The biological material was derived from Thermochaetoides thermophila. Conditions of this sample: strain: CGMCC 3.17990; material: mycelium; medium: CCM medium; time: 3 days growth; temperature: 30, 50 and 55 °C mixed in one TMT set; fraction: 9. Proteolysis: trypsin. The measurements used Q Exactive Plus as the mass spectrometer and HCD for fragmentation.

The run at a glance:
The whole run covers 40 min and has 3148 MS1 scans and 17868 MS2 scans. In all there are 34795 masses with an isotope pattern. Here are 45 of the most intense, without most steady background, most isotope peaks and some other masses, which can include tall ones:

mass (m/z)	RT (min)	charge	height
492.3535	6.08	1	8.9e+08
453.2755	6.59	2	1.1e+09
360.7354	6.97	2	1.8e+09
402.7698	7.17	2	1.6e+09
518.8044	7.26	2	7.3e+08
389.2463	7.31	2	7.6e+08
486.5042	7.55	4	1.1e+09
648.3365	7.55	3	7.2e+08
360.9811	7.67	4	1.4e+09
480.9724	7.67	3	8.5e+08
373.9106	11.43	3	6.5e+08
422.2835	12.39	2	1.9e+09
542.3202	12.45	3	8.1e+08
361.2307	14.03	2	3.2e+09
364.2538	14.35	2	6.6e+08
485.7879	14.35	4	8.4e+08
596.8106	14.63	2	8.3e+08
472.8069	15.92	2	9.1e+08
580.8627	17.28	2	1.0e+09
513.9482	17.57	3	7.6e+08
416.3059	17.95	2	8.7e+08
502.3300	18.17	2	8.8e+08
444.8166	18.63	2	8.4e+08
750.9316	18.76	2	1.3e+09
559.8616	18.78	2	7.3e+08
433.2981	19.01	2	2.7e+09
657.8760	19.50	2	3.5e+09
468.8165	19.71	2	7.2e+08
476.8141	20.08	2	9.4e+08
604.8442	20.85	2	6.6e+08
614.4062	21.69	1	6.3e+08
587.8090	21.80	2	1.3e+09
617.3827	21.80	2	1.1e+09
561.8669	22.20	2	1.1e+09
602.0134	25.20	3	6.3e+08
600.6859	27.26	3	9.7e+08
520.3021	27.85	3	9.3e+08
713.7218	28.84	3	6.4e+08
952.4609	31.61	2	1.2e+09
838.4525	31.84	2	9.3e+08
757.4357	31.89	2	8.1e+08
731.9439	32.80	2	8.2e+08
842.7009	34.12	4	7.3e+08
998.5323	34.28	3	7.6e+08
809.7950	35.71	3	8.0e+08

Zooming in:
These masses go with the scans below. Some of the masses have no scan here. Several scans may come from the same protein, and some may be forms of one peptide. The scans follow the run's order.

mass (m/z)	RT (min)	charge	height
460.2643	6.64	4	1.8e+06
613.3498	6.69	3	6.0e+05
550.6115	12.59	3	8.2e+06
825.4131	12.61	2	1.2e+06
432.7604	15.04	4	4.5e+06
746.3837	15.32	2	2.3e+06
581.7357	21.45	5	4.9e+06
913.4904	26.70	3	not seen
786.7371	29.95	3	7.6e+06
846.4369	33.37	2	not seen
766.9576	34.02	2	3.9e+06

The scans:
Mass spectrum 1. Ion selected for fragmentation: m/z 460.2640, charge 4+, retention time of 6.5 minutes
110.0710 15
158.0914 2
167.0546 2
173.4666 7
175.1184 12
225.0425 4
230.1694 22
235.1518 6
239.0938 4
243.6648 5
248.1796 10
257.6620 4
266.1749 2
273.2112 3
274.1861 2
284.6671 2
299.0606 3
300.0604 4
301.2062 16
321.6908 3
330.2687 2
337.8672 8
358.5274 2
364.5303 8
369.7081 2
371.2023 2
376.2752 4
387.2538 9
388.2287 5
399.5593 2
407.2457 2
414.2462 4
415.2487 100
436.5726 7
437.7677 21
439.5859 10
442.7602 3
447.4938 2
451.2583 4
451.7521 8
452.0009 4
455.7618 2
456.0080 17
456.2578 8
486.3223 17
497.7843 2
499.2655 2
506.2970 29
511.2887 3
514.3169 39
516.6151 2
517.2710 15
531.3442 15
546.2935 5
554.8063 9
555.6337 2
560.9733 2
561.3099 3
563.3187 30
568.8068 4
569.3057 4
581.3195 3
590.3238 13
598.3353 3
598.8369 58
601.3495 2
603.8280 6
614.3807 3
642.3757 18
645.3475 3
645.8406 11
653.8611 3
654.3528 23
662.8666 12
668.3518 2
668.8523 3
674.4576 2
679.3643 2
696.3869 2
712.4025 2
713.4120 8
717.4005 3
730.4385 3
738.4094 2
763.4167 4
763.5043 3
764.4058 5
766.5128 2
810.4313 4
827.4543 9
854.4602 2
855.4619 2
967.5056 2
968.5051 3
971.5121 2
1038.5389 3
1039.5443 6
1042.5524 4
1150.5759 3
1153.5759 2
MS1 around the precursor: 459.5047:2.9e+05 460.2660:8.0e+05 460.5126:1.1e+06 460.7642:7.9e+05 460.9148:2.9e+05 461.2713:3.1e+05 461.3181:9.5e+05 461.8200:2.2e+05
Plausible peptides:
1. [+229.1629]-ANVQANHK[+229.1629]ENVR | 99%
Marked peaks: 110.0710 is imm. H; 158.0914 is y1-NH3; 175.1184 is y1; 230.1694 is tag ion; 273.2112 is a1; 274.1861 is y2; 301.2062 is b1; 337.8672 is y6+++; 371.2023 is y3-NH3; 387.2538 is a2; 388.2287 is y3; 399.5593 is y8+++; 415.2487 is b2; 437.7677 is y5++; 455.7618 is p-H2O++++; 456.0080 is p-NH3++++; 456.2578 is p-NH3++++ iso1; 486.3223 is a3; 497.7843 is y6-NH3++; 499.2655 is y4-H2O; 506.2970 is y6++; 514.3169 is b3; 517.2710 is y4; 554.8063 is y7-NH3++; 563.3187 is y7++; 590.3238 is y8-NH3++; 598.8369 is y8++; 601.3495 is int(K[+229.1629]EN); 614.3807 is a4; 642.3757 is b4; 653.8611 is y9-H2O++; 654.3528 is y9-NH3++; 662.8666 is y9++; 696.3869 is b5-NH3; 712.4025 is y10++; 713.4120 is b5; 717.4005 is b9-NH3++; 738.4094 is int(NHK[+229.1629]E); 810.4313 is b6-NH3; 827.4543 is b6

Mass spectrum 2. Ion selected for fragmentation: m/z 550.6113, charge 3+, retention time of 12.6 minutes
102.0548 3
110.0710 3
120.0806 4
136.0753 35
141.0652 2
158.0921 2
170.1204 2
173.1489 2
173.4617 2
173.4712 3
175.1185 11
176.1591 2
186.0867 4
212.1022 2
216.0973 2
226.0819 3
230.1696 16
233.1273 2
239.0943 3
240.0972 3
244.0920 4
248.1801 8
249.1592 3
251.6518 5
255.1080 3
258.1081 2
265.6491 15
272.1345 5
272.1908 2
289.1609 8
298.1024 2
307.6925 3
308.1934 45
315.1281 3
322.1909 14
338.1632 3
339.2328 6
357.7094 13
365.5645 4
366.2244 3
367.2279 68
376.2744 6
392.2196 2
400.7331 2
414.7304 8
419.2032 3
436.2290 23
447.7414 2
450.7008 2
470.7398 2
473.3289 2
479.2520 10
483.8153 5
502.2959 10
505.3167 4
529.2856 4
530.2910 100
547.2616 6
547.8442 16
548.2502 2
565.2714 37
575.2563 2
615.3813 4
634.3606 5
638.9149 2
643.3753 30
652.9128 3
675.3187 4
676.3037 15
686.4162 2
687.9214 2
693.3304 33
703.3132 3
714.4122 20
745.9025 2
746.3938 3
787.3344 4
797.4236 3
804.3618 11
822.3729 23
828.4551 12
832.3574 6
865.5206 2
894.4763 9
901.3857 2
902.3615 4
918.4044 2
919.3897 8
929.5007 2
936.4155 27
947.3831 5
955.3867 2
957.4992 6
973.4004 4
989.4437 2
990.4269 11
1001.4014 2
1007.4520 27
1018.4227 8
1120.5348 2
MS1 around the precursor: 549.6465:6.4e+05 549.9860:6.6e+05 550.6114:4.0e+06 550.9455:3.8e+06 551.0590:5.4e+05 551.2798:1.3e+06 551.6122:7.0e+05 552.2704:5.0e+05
Plausible peptides:
1. [+229.1629]-HYIANEQEFNR | 99%
Marked peaks: 102.0548 is imm. E; 110.0710 is imm. H; 120.0806 is imm. F; 136.0753 is imm. Y; 158.0921 is y1-NH3; 175.1185 is y1; 186.0867 is int(AN); 216.0973 is int(NE-CO); 226.0819 is int(NE-H2O); 230.1696 is tag ion; 240.0972 is int(EQ-H2O); 244.0920 is int(NE); 258.1081 is int(EQ); 265.6491 is b2++; 272.1345 is y2-NH3; 289.1609 is y2; 315.1281 is int(ANE); 322.1909 is b3++; 338.1632 is y5-H2O++; 339.2328 is a1; 357.7094 is b4++; 367.2279 is b1; 414.7304 is b5++; 419.2032 is y3-NH3; 436.2290 is y3; 470.7398 is b6-NH3++; 479.2520 is b6++; 502.2959 is a2; 530.2910 is b2; 547.2616 is y4-H2O; 548.2502 is y4-NH3; 565.2714 is y4; 615.3813 is a3; 643.3753 is b3; 675.3187 is y5-H2O; 676.3037 is y5-NH3; 686.4162 is a4; 693.3304 is y5; 714.4122 is b4; 804.3618 is y6-H2O; 822.3729 is y6; 828.4551 is b5; 918.4044 is y7-H2O; 919.3897 is y7-NH3; 929.5007 is a6; 936.4155 is y7; 957.4992 is b6; 989.4437 is y8-H2O; 990.4269 is y8-NH3; 1007.4520 is y8; 1120.5348 is y9

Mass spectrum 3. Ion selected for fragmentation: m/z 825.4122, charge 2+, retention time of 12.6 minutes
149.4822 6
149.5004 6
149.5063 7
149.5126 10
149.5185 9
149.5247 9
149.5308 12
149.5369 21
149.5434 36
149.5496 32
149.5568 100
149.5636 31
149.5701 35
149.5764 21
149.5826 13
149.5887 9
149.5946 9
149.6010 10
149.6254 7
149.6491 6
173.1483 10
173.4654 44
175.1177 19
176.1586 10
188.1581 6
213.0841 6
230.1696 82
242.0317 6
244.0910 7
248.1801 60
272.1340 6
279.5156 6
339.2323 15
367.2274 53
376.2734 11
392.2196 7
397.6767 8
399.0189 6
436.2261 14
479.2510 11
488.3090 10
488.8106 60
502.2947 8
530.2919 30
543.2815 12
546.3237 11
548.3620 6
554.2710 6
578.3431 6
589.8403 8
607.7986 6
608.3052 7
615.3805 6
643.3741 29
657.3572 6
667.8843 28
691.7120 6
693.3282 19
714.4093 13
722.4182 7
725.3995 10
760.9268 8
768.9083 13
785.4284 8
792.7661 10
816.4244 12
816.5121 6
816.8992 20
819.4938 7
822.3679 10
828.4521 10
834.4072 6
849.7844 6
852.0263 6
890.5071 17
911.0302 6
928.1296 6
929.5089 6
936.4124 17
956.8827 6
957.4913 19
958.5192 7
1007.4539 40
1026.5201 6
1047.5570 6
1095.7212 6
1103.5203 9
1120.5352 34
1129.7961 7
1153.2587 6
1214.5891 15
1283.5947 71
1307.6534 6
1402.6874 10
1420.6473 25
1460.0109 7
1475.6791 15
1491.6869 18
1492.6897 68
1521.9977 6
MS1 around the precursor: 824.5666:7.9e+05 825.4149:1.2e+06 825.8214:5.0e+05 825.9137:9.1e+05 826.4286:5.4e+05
Same neutral mass as scan 2, at another charge and at about the same time. Recurring here: that scan's b6++, y1, y3, y5, y6, y7, y8 and y9.
Plausible peptides:
1. [+229.1629]-HYIANEQEFNR | 99%
Marked peaks: 175.1177 is y1; 230.1696 is tag ion; 272.1340 is y2-NH3; 339.2323 is a1; 367.2274 is b1; 436.2261 is y3; 479.2510 is b6++; 502.2947 is a2; 530.2919 is b2; 543.2815 is b7++; 607.7986 is b8++; 608.3052 is b8++ iso1; 615.3805 is a3; 643.3741 is b3; 693.3282 is y5; 714.4093 is b4; 816.8992 is p-NH3++; 822.3679 is y6; 828.4521 is b5; 936.4124 is y7; 957.4913 is b6; 1007.4539 is y8; 1103.5203 is y9-NH3; 1120.5352 is y9; 1214.5891 is b8; 1283.5947 is y10

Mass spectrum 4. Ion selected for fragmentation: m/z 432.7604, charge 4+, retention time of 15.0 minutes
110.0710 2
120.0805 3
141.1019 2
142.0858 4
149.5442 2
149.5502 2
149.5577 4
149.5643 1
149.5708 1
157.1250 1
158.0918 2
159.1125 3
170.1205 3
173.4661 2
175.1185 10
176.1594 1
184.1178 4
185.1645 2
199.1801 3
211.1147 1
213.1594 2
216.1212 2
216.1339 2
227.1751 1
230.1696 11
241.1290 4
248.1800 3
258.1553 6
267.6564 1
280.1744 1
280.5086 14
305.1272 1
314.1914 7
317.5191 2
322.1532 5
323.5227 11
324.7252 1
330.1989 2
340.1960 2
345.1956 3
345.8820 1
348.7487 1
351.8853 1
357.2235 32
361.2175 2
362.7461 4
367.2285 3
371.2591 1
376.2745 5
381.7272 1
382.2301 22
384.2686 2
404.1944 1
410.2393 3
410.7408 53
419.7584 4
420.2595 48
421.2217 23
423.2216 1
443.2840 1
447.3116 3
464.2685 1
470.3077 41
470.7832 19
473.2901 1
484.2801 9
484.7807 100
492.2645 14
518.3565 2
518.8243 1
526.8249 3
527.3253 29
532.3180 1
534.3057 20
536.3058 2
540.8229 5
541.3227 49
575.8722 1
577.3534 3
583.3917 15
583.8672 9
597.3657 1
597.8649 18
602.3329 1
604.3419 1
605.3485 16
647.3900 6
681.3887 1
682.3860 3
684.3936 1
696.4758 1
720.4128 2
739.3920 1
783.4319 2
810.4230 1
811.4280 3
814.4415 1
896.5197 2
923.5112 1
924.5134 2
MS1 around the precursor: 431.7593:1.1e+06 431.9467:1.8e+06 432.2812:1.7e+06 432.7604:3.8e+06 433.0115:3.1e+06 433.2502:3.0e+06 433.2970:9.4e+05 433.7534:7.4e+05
Plausible peptides:
1. [+229.1629]-HK[+229.1629]DELLIVM[+15.9949]R | 99%
Marked peaks: 110.0710 is imm. H; 158.0918 is y1-NH3; 175.1185 is y1; 184.1178 is b1++; 185.1645 is int(IV-CO); 199.1801 is int(LL-CO); 211.1147 is y3++; 213.1594 is int(IV); 227.1751 is int(LL); 230.1696 is tag ion; 258.1553 is y2-CH4SO; 267.6564 is y4++; 280.5086 is b3+++; 305.1272 is y2-NH3; 322.1532 is y2; 323.5227 is b4+++; 357.2235 is y3-CH4SO; 361.2175 is b5+++; 362.7461 is b2++; 367.2285 is b1; 404.1944 is y3-NH3; 420.2595 is b3++; 421.2217 is y3; 470.3077 is y4-CH4SO; 473.2901 is int(K[+229.1629]D); 484.7807 is b4++; 532.3180 is b5-H2O++; 534.3057 is y4; 541.3227 is b5++; 583.3917 is y5-CH4SO; 597.8649 is b6++; 602.3329 is int(K[+229.1629]DE); 647.3900 is y5; 696.4758 is y6-CH4SO

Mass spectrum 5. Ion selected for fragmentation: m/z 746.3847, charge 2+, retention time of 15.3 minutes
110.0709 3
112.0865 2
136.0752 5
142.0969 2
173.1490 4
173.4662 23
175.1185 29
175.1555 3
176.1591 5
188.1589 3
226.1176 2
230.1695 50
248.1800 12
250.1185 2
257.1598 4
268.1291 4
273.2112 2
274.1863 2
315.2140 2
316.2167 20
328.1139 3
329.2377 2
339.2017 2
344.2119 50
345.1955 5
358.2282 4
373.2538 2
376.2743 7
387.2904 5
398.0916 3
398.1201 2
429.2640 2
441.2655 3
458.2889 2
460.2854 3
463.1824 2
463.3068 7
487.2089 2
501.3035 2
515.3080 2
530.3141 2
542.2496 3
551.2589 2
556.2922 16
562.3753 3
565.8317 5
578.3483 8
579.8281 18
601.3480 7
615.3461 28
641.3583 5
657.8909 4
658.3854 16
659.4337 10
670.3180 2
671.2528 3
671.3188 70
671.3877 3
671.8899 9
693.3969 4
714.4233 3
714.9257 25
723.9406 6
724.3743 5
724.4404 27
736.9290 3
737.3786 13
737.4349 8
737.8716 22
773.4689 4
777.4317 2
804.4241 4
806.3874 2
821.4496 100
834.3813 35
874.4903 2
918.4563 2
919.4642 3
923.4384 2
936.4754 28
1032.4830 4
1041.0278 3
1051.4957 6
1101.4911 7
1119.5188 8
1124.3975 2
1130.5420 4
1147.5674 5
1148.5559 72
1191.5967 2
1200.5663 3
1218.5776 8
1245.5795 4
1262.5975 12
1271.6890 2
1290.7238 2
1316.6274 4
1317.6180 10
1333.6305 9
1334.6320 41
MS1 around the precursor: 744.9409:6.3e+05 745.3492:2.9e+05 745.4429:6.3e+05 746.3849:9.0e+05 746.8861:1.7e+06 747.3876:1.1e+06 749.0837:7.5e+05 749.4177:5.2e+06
Plausible peptides:
1. [+229.1629]-NPN[+0.9840]DYPTSVVR | 99%
Marked peaks: 112.0865 is imm. R-NH3; 136.0752 is imm. Y; 175.1185 is y1; 230.1695 is tag ion; 257.1598 is y2-NH3; 274.1863 is y2; 316.2167 is a1; 328.1139 is int(PN[+0.9840]D); 344.2119 is b1; 373.2538 is y3; 441.2655 is b2; 460.2854 is y4; 556.2922 is b3; 641.3583 is y6-NH3; 658.3854 is y6; 671.3188 is b4; 737.3786 is p-H2O++; 737.8716 is p-NH3++; 804.4241 is y7-NH3; 806.3874 is a5; 821.4496 is y7; 834.3813 is b5; 936.4754 is y8; 1032.4830 is b7; 1051.4957 is y9; 1119.5188 is b8; 1130.5420 is y10-H2O; 1148.5559 is y10; 1200.5663 is b9-H2O; 1218.5776 is b9

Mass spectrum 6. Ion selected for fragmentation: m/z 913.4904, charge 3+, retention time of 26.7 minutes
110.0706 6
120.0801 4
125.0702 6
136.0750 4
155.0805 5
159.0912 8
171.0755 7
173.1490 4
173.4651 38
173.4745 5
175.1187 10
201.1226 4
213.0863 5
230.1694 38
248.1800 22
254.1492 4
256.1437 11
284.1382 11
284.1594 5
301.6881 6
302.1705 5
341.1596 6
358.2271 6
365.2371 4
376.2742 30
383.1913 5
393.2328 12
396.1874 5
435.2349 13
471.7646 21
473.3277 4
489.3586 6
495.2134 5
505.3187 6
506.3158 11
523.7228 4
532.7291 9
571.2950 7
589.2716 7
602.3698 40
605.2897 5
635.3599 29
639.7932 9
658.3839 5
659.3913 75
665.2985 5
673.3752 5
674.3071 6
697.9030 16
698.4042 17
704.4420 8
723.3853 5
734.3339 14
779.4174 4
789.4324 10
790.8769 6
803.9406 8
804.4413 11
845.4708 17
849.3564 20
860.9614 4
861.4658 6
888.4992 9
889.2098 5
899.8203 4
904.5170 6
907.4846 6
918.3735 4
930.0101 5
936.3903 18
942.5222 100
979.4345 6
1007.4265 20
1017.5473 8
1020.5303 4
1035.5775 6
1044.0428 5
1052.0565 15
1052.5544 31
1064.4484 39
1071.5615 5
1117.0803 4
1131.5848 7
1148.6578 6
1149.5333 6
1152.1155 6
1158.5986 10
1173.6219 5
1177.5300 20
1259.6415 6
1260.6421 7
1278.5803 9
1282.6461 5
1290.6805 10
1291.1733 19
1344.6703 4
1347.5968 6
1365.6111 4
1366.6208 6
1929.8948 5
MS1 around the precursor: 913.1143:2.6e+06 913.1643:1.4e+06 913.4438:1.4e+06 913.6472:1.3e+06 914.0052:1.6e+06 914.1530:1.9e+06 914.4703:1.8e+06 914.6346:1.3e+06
Plausible peptides:
1. [+229.1629]-YLEPGVENPDFVLNK[+229.1629]EPYR with an M+1 precursor | 99%
Marked peaks: 120.0801 is imm. F; 136.0750 is imm. Y; 175.1187 is y1; 230.1694 is tag ion; 365.2371 is a1; 393.2328 is b1; 435.2349 is y3; 506.3158 is b2; 635.3599 is b3; 697.9030 is y9++; 698.4042 is y9++ iso1; 789.4324 is b5; 803.9406 is y11++; 804.4413 is y11++ iso1; 860.9614 is y12++; 861.4658 is y12++ iso1; 888.4992 is b6; 907.4846 is p-NH3+++; 1017.5473 is b7; 1035.5775 is y6; 1052.0565 is y16++; 1052.5544 is y16++ iso1; 1131.5848 is b8; 1148.6578 is y7; 1152.1155 is b16++

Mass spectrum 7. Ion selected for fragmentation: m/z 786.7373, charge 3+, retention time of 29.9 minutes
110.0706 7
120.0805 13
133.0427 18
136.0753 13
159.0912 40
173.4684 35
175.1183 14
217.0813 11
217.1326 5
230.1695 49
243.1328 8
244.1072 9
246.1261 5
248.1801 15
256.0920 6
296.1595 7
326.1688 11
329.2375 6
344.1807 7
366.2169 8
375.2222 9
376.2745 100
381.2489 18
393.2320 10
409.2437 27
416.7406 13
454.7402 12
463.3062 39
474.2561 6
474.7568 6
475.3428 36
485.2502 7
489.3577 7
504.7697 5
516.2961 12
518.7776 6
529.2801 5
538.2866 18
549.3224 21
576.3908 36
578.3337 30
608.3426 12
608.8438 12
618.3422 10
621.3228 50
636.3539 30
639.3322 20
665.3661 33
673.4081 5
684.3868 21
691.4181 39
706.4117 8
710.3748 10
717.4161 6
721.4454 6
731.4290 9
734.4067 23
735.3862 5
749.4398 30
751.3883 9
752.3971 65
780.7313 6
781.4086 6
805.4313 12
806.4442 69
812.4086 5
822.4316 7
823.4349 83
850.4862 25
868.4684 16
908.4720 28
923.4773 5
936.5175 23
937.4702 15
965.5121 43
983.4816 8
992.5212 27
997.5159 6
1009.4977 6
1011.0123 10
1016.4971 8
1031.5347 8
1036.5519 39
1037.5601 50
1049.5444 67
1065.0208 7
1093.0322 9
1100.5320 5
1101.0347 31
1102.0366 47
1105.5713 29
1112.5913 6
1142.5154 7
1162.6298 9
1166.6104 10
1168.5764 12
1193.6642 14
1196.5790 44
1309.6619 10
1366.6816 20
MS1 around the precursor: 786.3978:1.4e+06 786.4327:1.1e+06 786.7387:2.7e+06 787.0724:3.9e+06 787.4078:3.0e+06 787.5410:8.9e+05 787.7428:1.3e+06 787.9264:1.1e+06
Plausible peptides:
1. [+229.1629]-YGVSITDAC[+57.0215]IGWDDTVK[+229.1629] | 99%
Marked peaks: 133.0427 is imm. C(cam); 136.0753 is imm. Y; 159.0912 is imm. W; 230.1695 is tag ion; 376.2745 is y1; 393.2320 is b1; 475.3428 is y2; 549.3224 is b3; 576.3908 is y3; 618.3422 is b4-H2O; 636.3539 is b4; 673.4081 is y4-H2O; 691.4181 is y4; 721.4454 is a5; 731.4290 is b5-H2O; 749.4398 is b5; 780.7313 is p-H2O+++; 806.4442 is y5; 850.4862 is b6; 965.5121 is b7; 992.5212 is y6; 1031.5347 is y7-H2O; 1036.5519 is b8; 1037.5601 is b8 iso1; 1049.5444 is y7; 1162.6298 is y8; 1196.5790 is b9; 1309.6619 is b10; 1366.6816 is b11

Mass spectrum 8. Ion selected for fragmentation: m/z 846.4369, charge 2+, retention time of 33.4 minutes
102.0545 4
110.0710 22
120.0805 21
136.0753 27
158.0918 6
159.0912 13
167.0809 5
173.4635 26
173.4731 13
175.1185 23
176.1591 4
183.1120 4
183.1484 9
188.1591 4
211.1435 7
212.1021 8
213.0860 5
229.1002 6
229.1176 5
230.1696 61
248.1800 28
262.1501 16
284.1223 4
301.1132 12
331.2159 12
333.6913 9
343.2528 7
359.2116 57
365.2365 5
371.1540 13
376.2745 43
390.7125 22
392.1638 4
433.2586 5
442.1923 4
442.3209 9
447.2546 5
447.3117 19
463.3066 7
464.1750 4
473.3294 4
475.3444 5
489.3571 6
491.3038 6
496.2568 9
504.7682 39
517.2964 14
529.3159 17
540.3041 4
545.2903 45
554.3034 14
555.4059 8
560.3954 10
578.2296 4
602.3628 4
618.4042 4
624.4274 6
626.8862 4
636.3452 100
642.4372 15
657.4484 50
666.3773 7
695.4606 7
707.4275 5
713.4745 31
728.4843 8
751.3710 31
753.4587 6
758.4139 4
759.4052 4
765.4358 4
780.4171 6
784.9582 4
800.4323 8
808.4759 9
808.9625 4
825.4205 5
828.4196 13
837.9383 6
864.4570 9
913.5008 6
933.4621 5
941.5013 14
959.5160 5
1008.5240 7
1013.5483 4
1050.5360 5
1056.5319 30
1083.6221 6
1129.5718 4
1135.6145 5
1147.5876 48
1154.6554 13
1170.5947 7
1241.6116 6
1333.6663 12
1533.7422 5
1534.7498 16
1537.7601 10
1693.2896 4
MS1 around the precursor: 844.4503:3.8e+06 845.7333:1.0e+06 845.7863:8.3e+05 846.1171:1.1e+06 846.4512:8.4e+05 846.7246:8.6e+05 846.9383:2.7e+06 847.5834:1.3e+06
Plausible peptides:
1. [+229.1629]-EWPWLN[+0.9840]GAGYLR | 99%
Marked peaks: 102.0545 is imm. E; 136.0753 is imm. Y; 158.0918 is y1-NH3; 159.0912 is imm. W; 175.1185 is y1; 230.1696 is tag ion; 301.1132 is int(N[+0.9840]GAG); 331.2159 is a1; 359.2116 is b1; 517.2964 is a2; 545.2903 is b2; 636.3452 is y6; 751.3710 is y7; 800.4323 is a4; 828.4196 is b4; 864.4570 is y8; 941.5013 is b5; 1050.5360 is y9; 1056.5319 is b6; 1147.5876 is y10; 1241.6116 is b9; 1333.6663 is y11

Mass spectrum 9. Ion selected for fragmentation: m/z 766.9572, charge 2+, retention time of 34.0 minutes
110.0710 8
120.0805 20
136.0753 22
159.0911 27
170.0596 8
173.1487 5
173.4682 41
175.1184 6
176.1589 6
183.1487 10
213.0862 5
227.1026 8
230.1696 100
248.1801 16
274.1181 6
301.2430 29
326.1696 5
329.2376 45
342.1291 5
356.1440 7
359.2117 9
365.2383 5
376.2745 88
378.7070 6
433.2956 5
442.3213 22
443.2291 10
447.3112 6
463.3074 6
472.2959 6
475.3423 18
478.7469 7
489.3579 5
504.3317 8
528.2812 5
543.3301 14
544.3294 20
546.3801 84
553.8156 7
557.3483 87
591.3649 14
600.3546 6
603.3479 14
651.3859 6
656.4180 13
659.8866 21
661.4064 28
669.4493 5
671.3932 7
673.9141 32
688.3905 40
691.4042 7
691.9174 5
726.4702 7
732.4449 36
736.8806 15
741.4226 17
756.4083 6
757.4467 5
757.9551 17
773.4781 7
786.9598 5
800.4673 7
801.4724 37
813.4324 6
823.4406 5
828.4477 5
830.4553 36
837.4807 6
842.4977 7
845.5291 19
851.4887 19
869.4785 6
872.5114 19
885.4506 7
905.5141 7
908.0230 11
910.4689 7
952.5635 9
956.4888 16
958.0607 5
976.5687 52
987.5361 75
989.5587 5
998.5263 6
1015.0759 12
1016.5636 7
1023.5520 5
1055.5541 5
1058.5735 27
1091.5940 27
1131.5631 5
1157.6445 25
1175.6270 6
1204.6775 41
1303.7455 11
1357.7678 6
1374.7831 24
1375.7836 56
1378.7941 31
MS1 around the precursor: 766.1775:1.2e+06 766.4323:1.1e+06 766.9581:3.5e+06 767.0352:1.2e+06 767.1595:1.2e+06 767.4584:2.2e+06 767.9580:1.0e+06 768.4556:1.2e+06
Plausible peptides:
1. [+229.1629]-VLDMLADAVK[+229.1629] | 99%
Marked peaks: 230.1696 is tag ion; 301.2430 is a1; 329.2376 is b1; 376.2745 is y1; 442.3213 is b2; 475.3423 is y2; 546.3801 is y3; 557.3483 is b3; 661.4064 is y4; 688.3905 is b4; 732.4449 is y5; 757.9551 is p-H2O++; 773.4781 is a5; 801.4724 is b5; 845.5291 is y6; 872.5114 is b6; 976.5687 is y7; 987.5361 is b7; 1058.5735 is b8; 1091.5940 is y8; 1157.6445 is b9; 1204.6775 is y9

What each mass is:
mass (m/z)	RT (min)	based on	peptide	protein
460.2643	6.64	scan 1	[+229.1629]-ANVQANHK[+229.1629]ENVR	Beta-glucosidase cel3A (G0SG40)
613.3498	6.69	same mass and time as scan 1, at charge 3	[+229.1629]-ANVQANHK[+229.1629]ENVR	Beta-glucosidase cel3A (G0SG40)
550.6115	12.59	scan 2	[+229.1629]-HYIANEQEFNR	Beta-glucosidase cel3A (G0SG40)
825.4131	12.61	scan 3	[+229.1629]-HYIANEQEFNR	Beta-glucosidase cel3A (G0SG40)
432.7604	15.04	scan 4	[+229.1629]-HK[+229.1629]DELLIVM[+15.9949]R	Phospho-2-dehydro-3-deoxyheptonate aldolase (G0SES1)
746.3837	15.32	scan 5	[+229.1629]-NPN[+0.9840]DYPTSVVR	Beta-glucosidase cel3A (G0SG40)
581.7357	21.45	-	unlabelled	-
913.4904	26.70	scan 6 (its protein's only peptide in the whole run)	[+229.1629]-YLEPGVENPDFVLNK[+229.1629]EPYR with an M+1 precursor	3-isopropylmalate dehydratase (G0S3Q4) (rests on one peptide)
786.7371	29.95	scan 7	[+229.1629]-YGVSITDAC[+57.0215]IGWDDTVK[+229.1629]	Phospho-2-dehydro-3-deoxyheptonate aldolase (G0SES1)
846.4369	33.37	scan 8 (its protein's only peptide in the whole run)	[+229.1629]-EWPWLN[+0.9840]GAGYLR	3-isopropylmalate dehydratase (G0S3Q4) (rests on one peptide)
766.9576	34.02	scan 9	[+229.1629]-VLDMLADAVK[+229.1629]	Phospho-2-dehydro-3-deoxyheptonate aldolase (G0SES1)

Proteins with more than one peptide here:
- Scans 1, 2, 3 and 5: 3 peptides of Beta-glucosidase cel3A (CTHT_0064940, G0SG40, Chaetomium thermophilum). These scans cover residues 186-196, 339-350 and 558-568 of its 734 residues.
- Scans 4, 7 and 9: 3 peptides of Phospho-2-dehydro-3-deoxyheptonate aldolase (CTHT_0059500, G0SES1, Chaetomium thermophilum). These scans cover residues 97-106 and 337-363 of its 376 residues.
- Scans 6 and 8: 2 peptides of 3-isopropylmalate dehydratase (CTHT_0030240, G0S3Q4, Chaetomium thermophilum). These scans cover residues 592-610 and 742-753 of its 783 residues.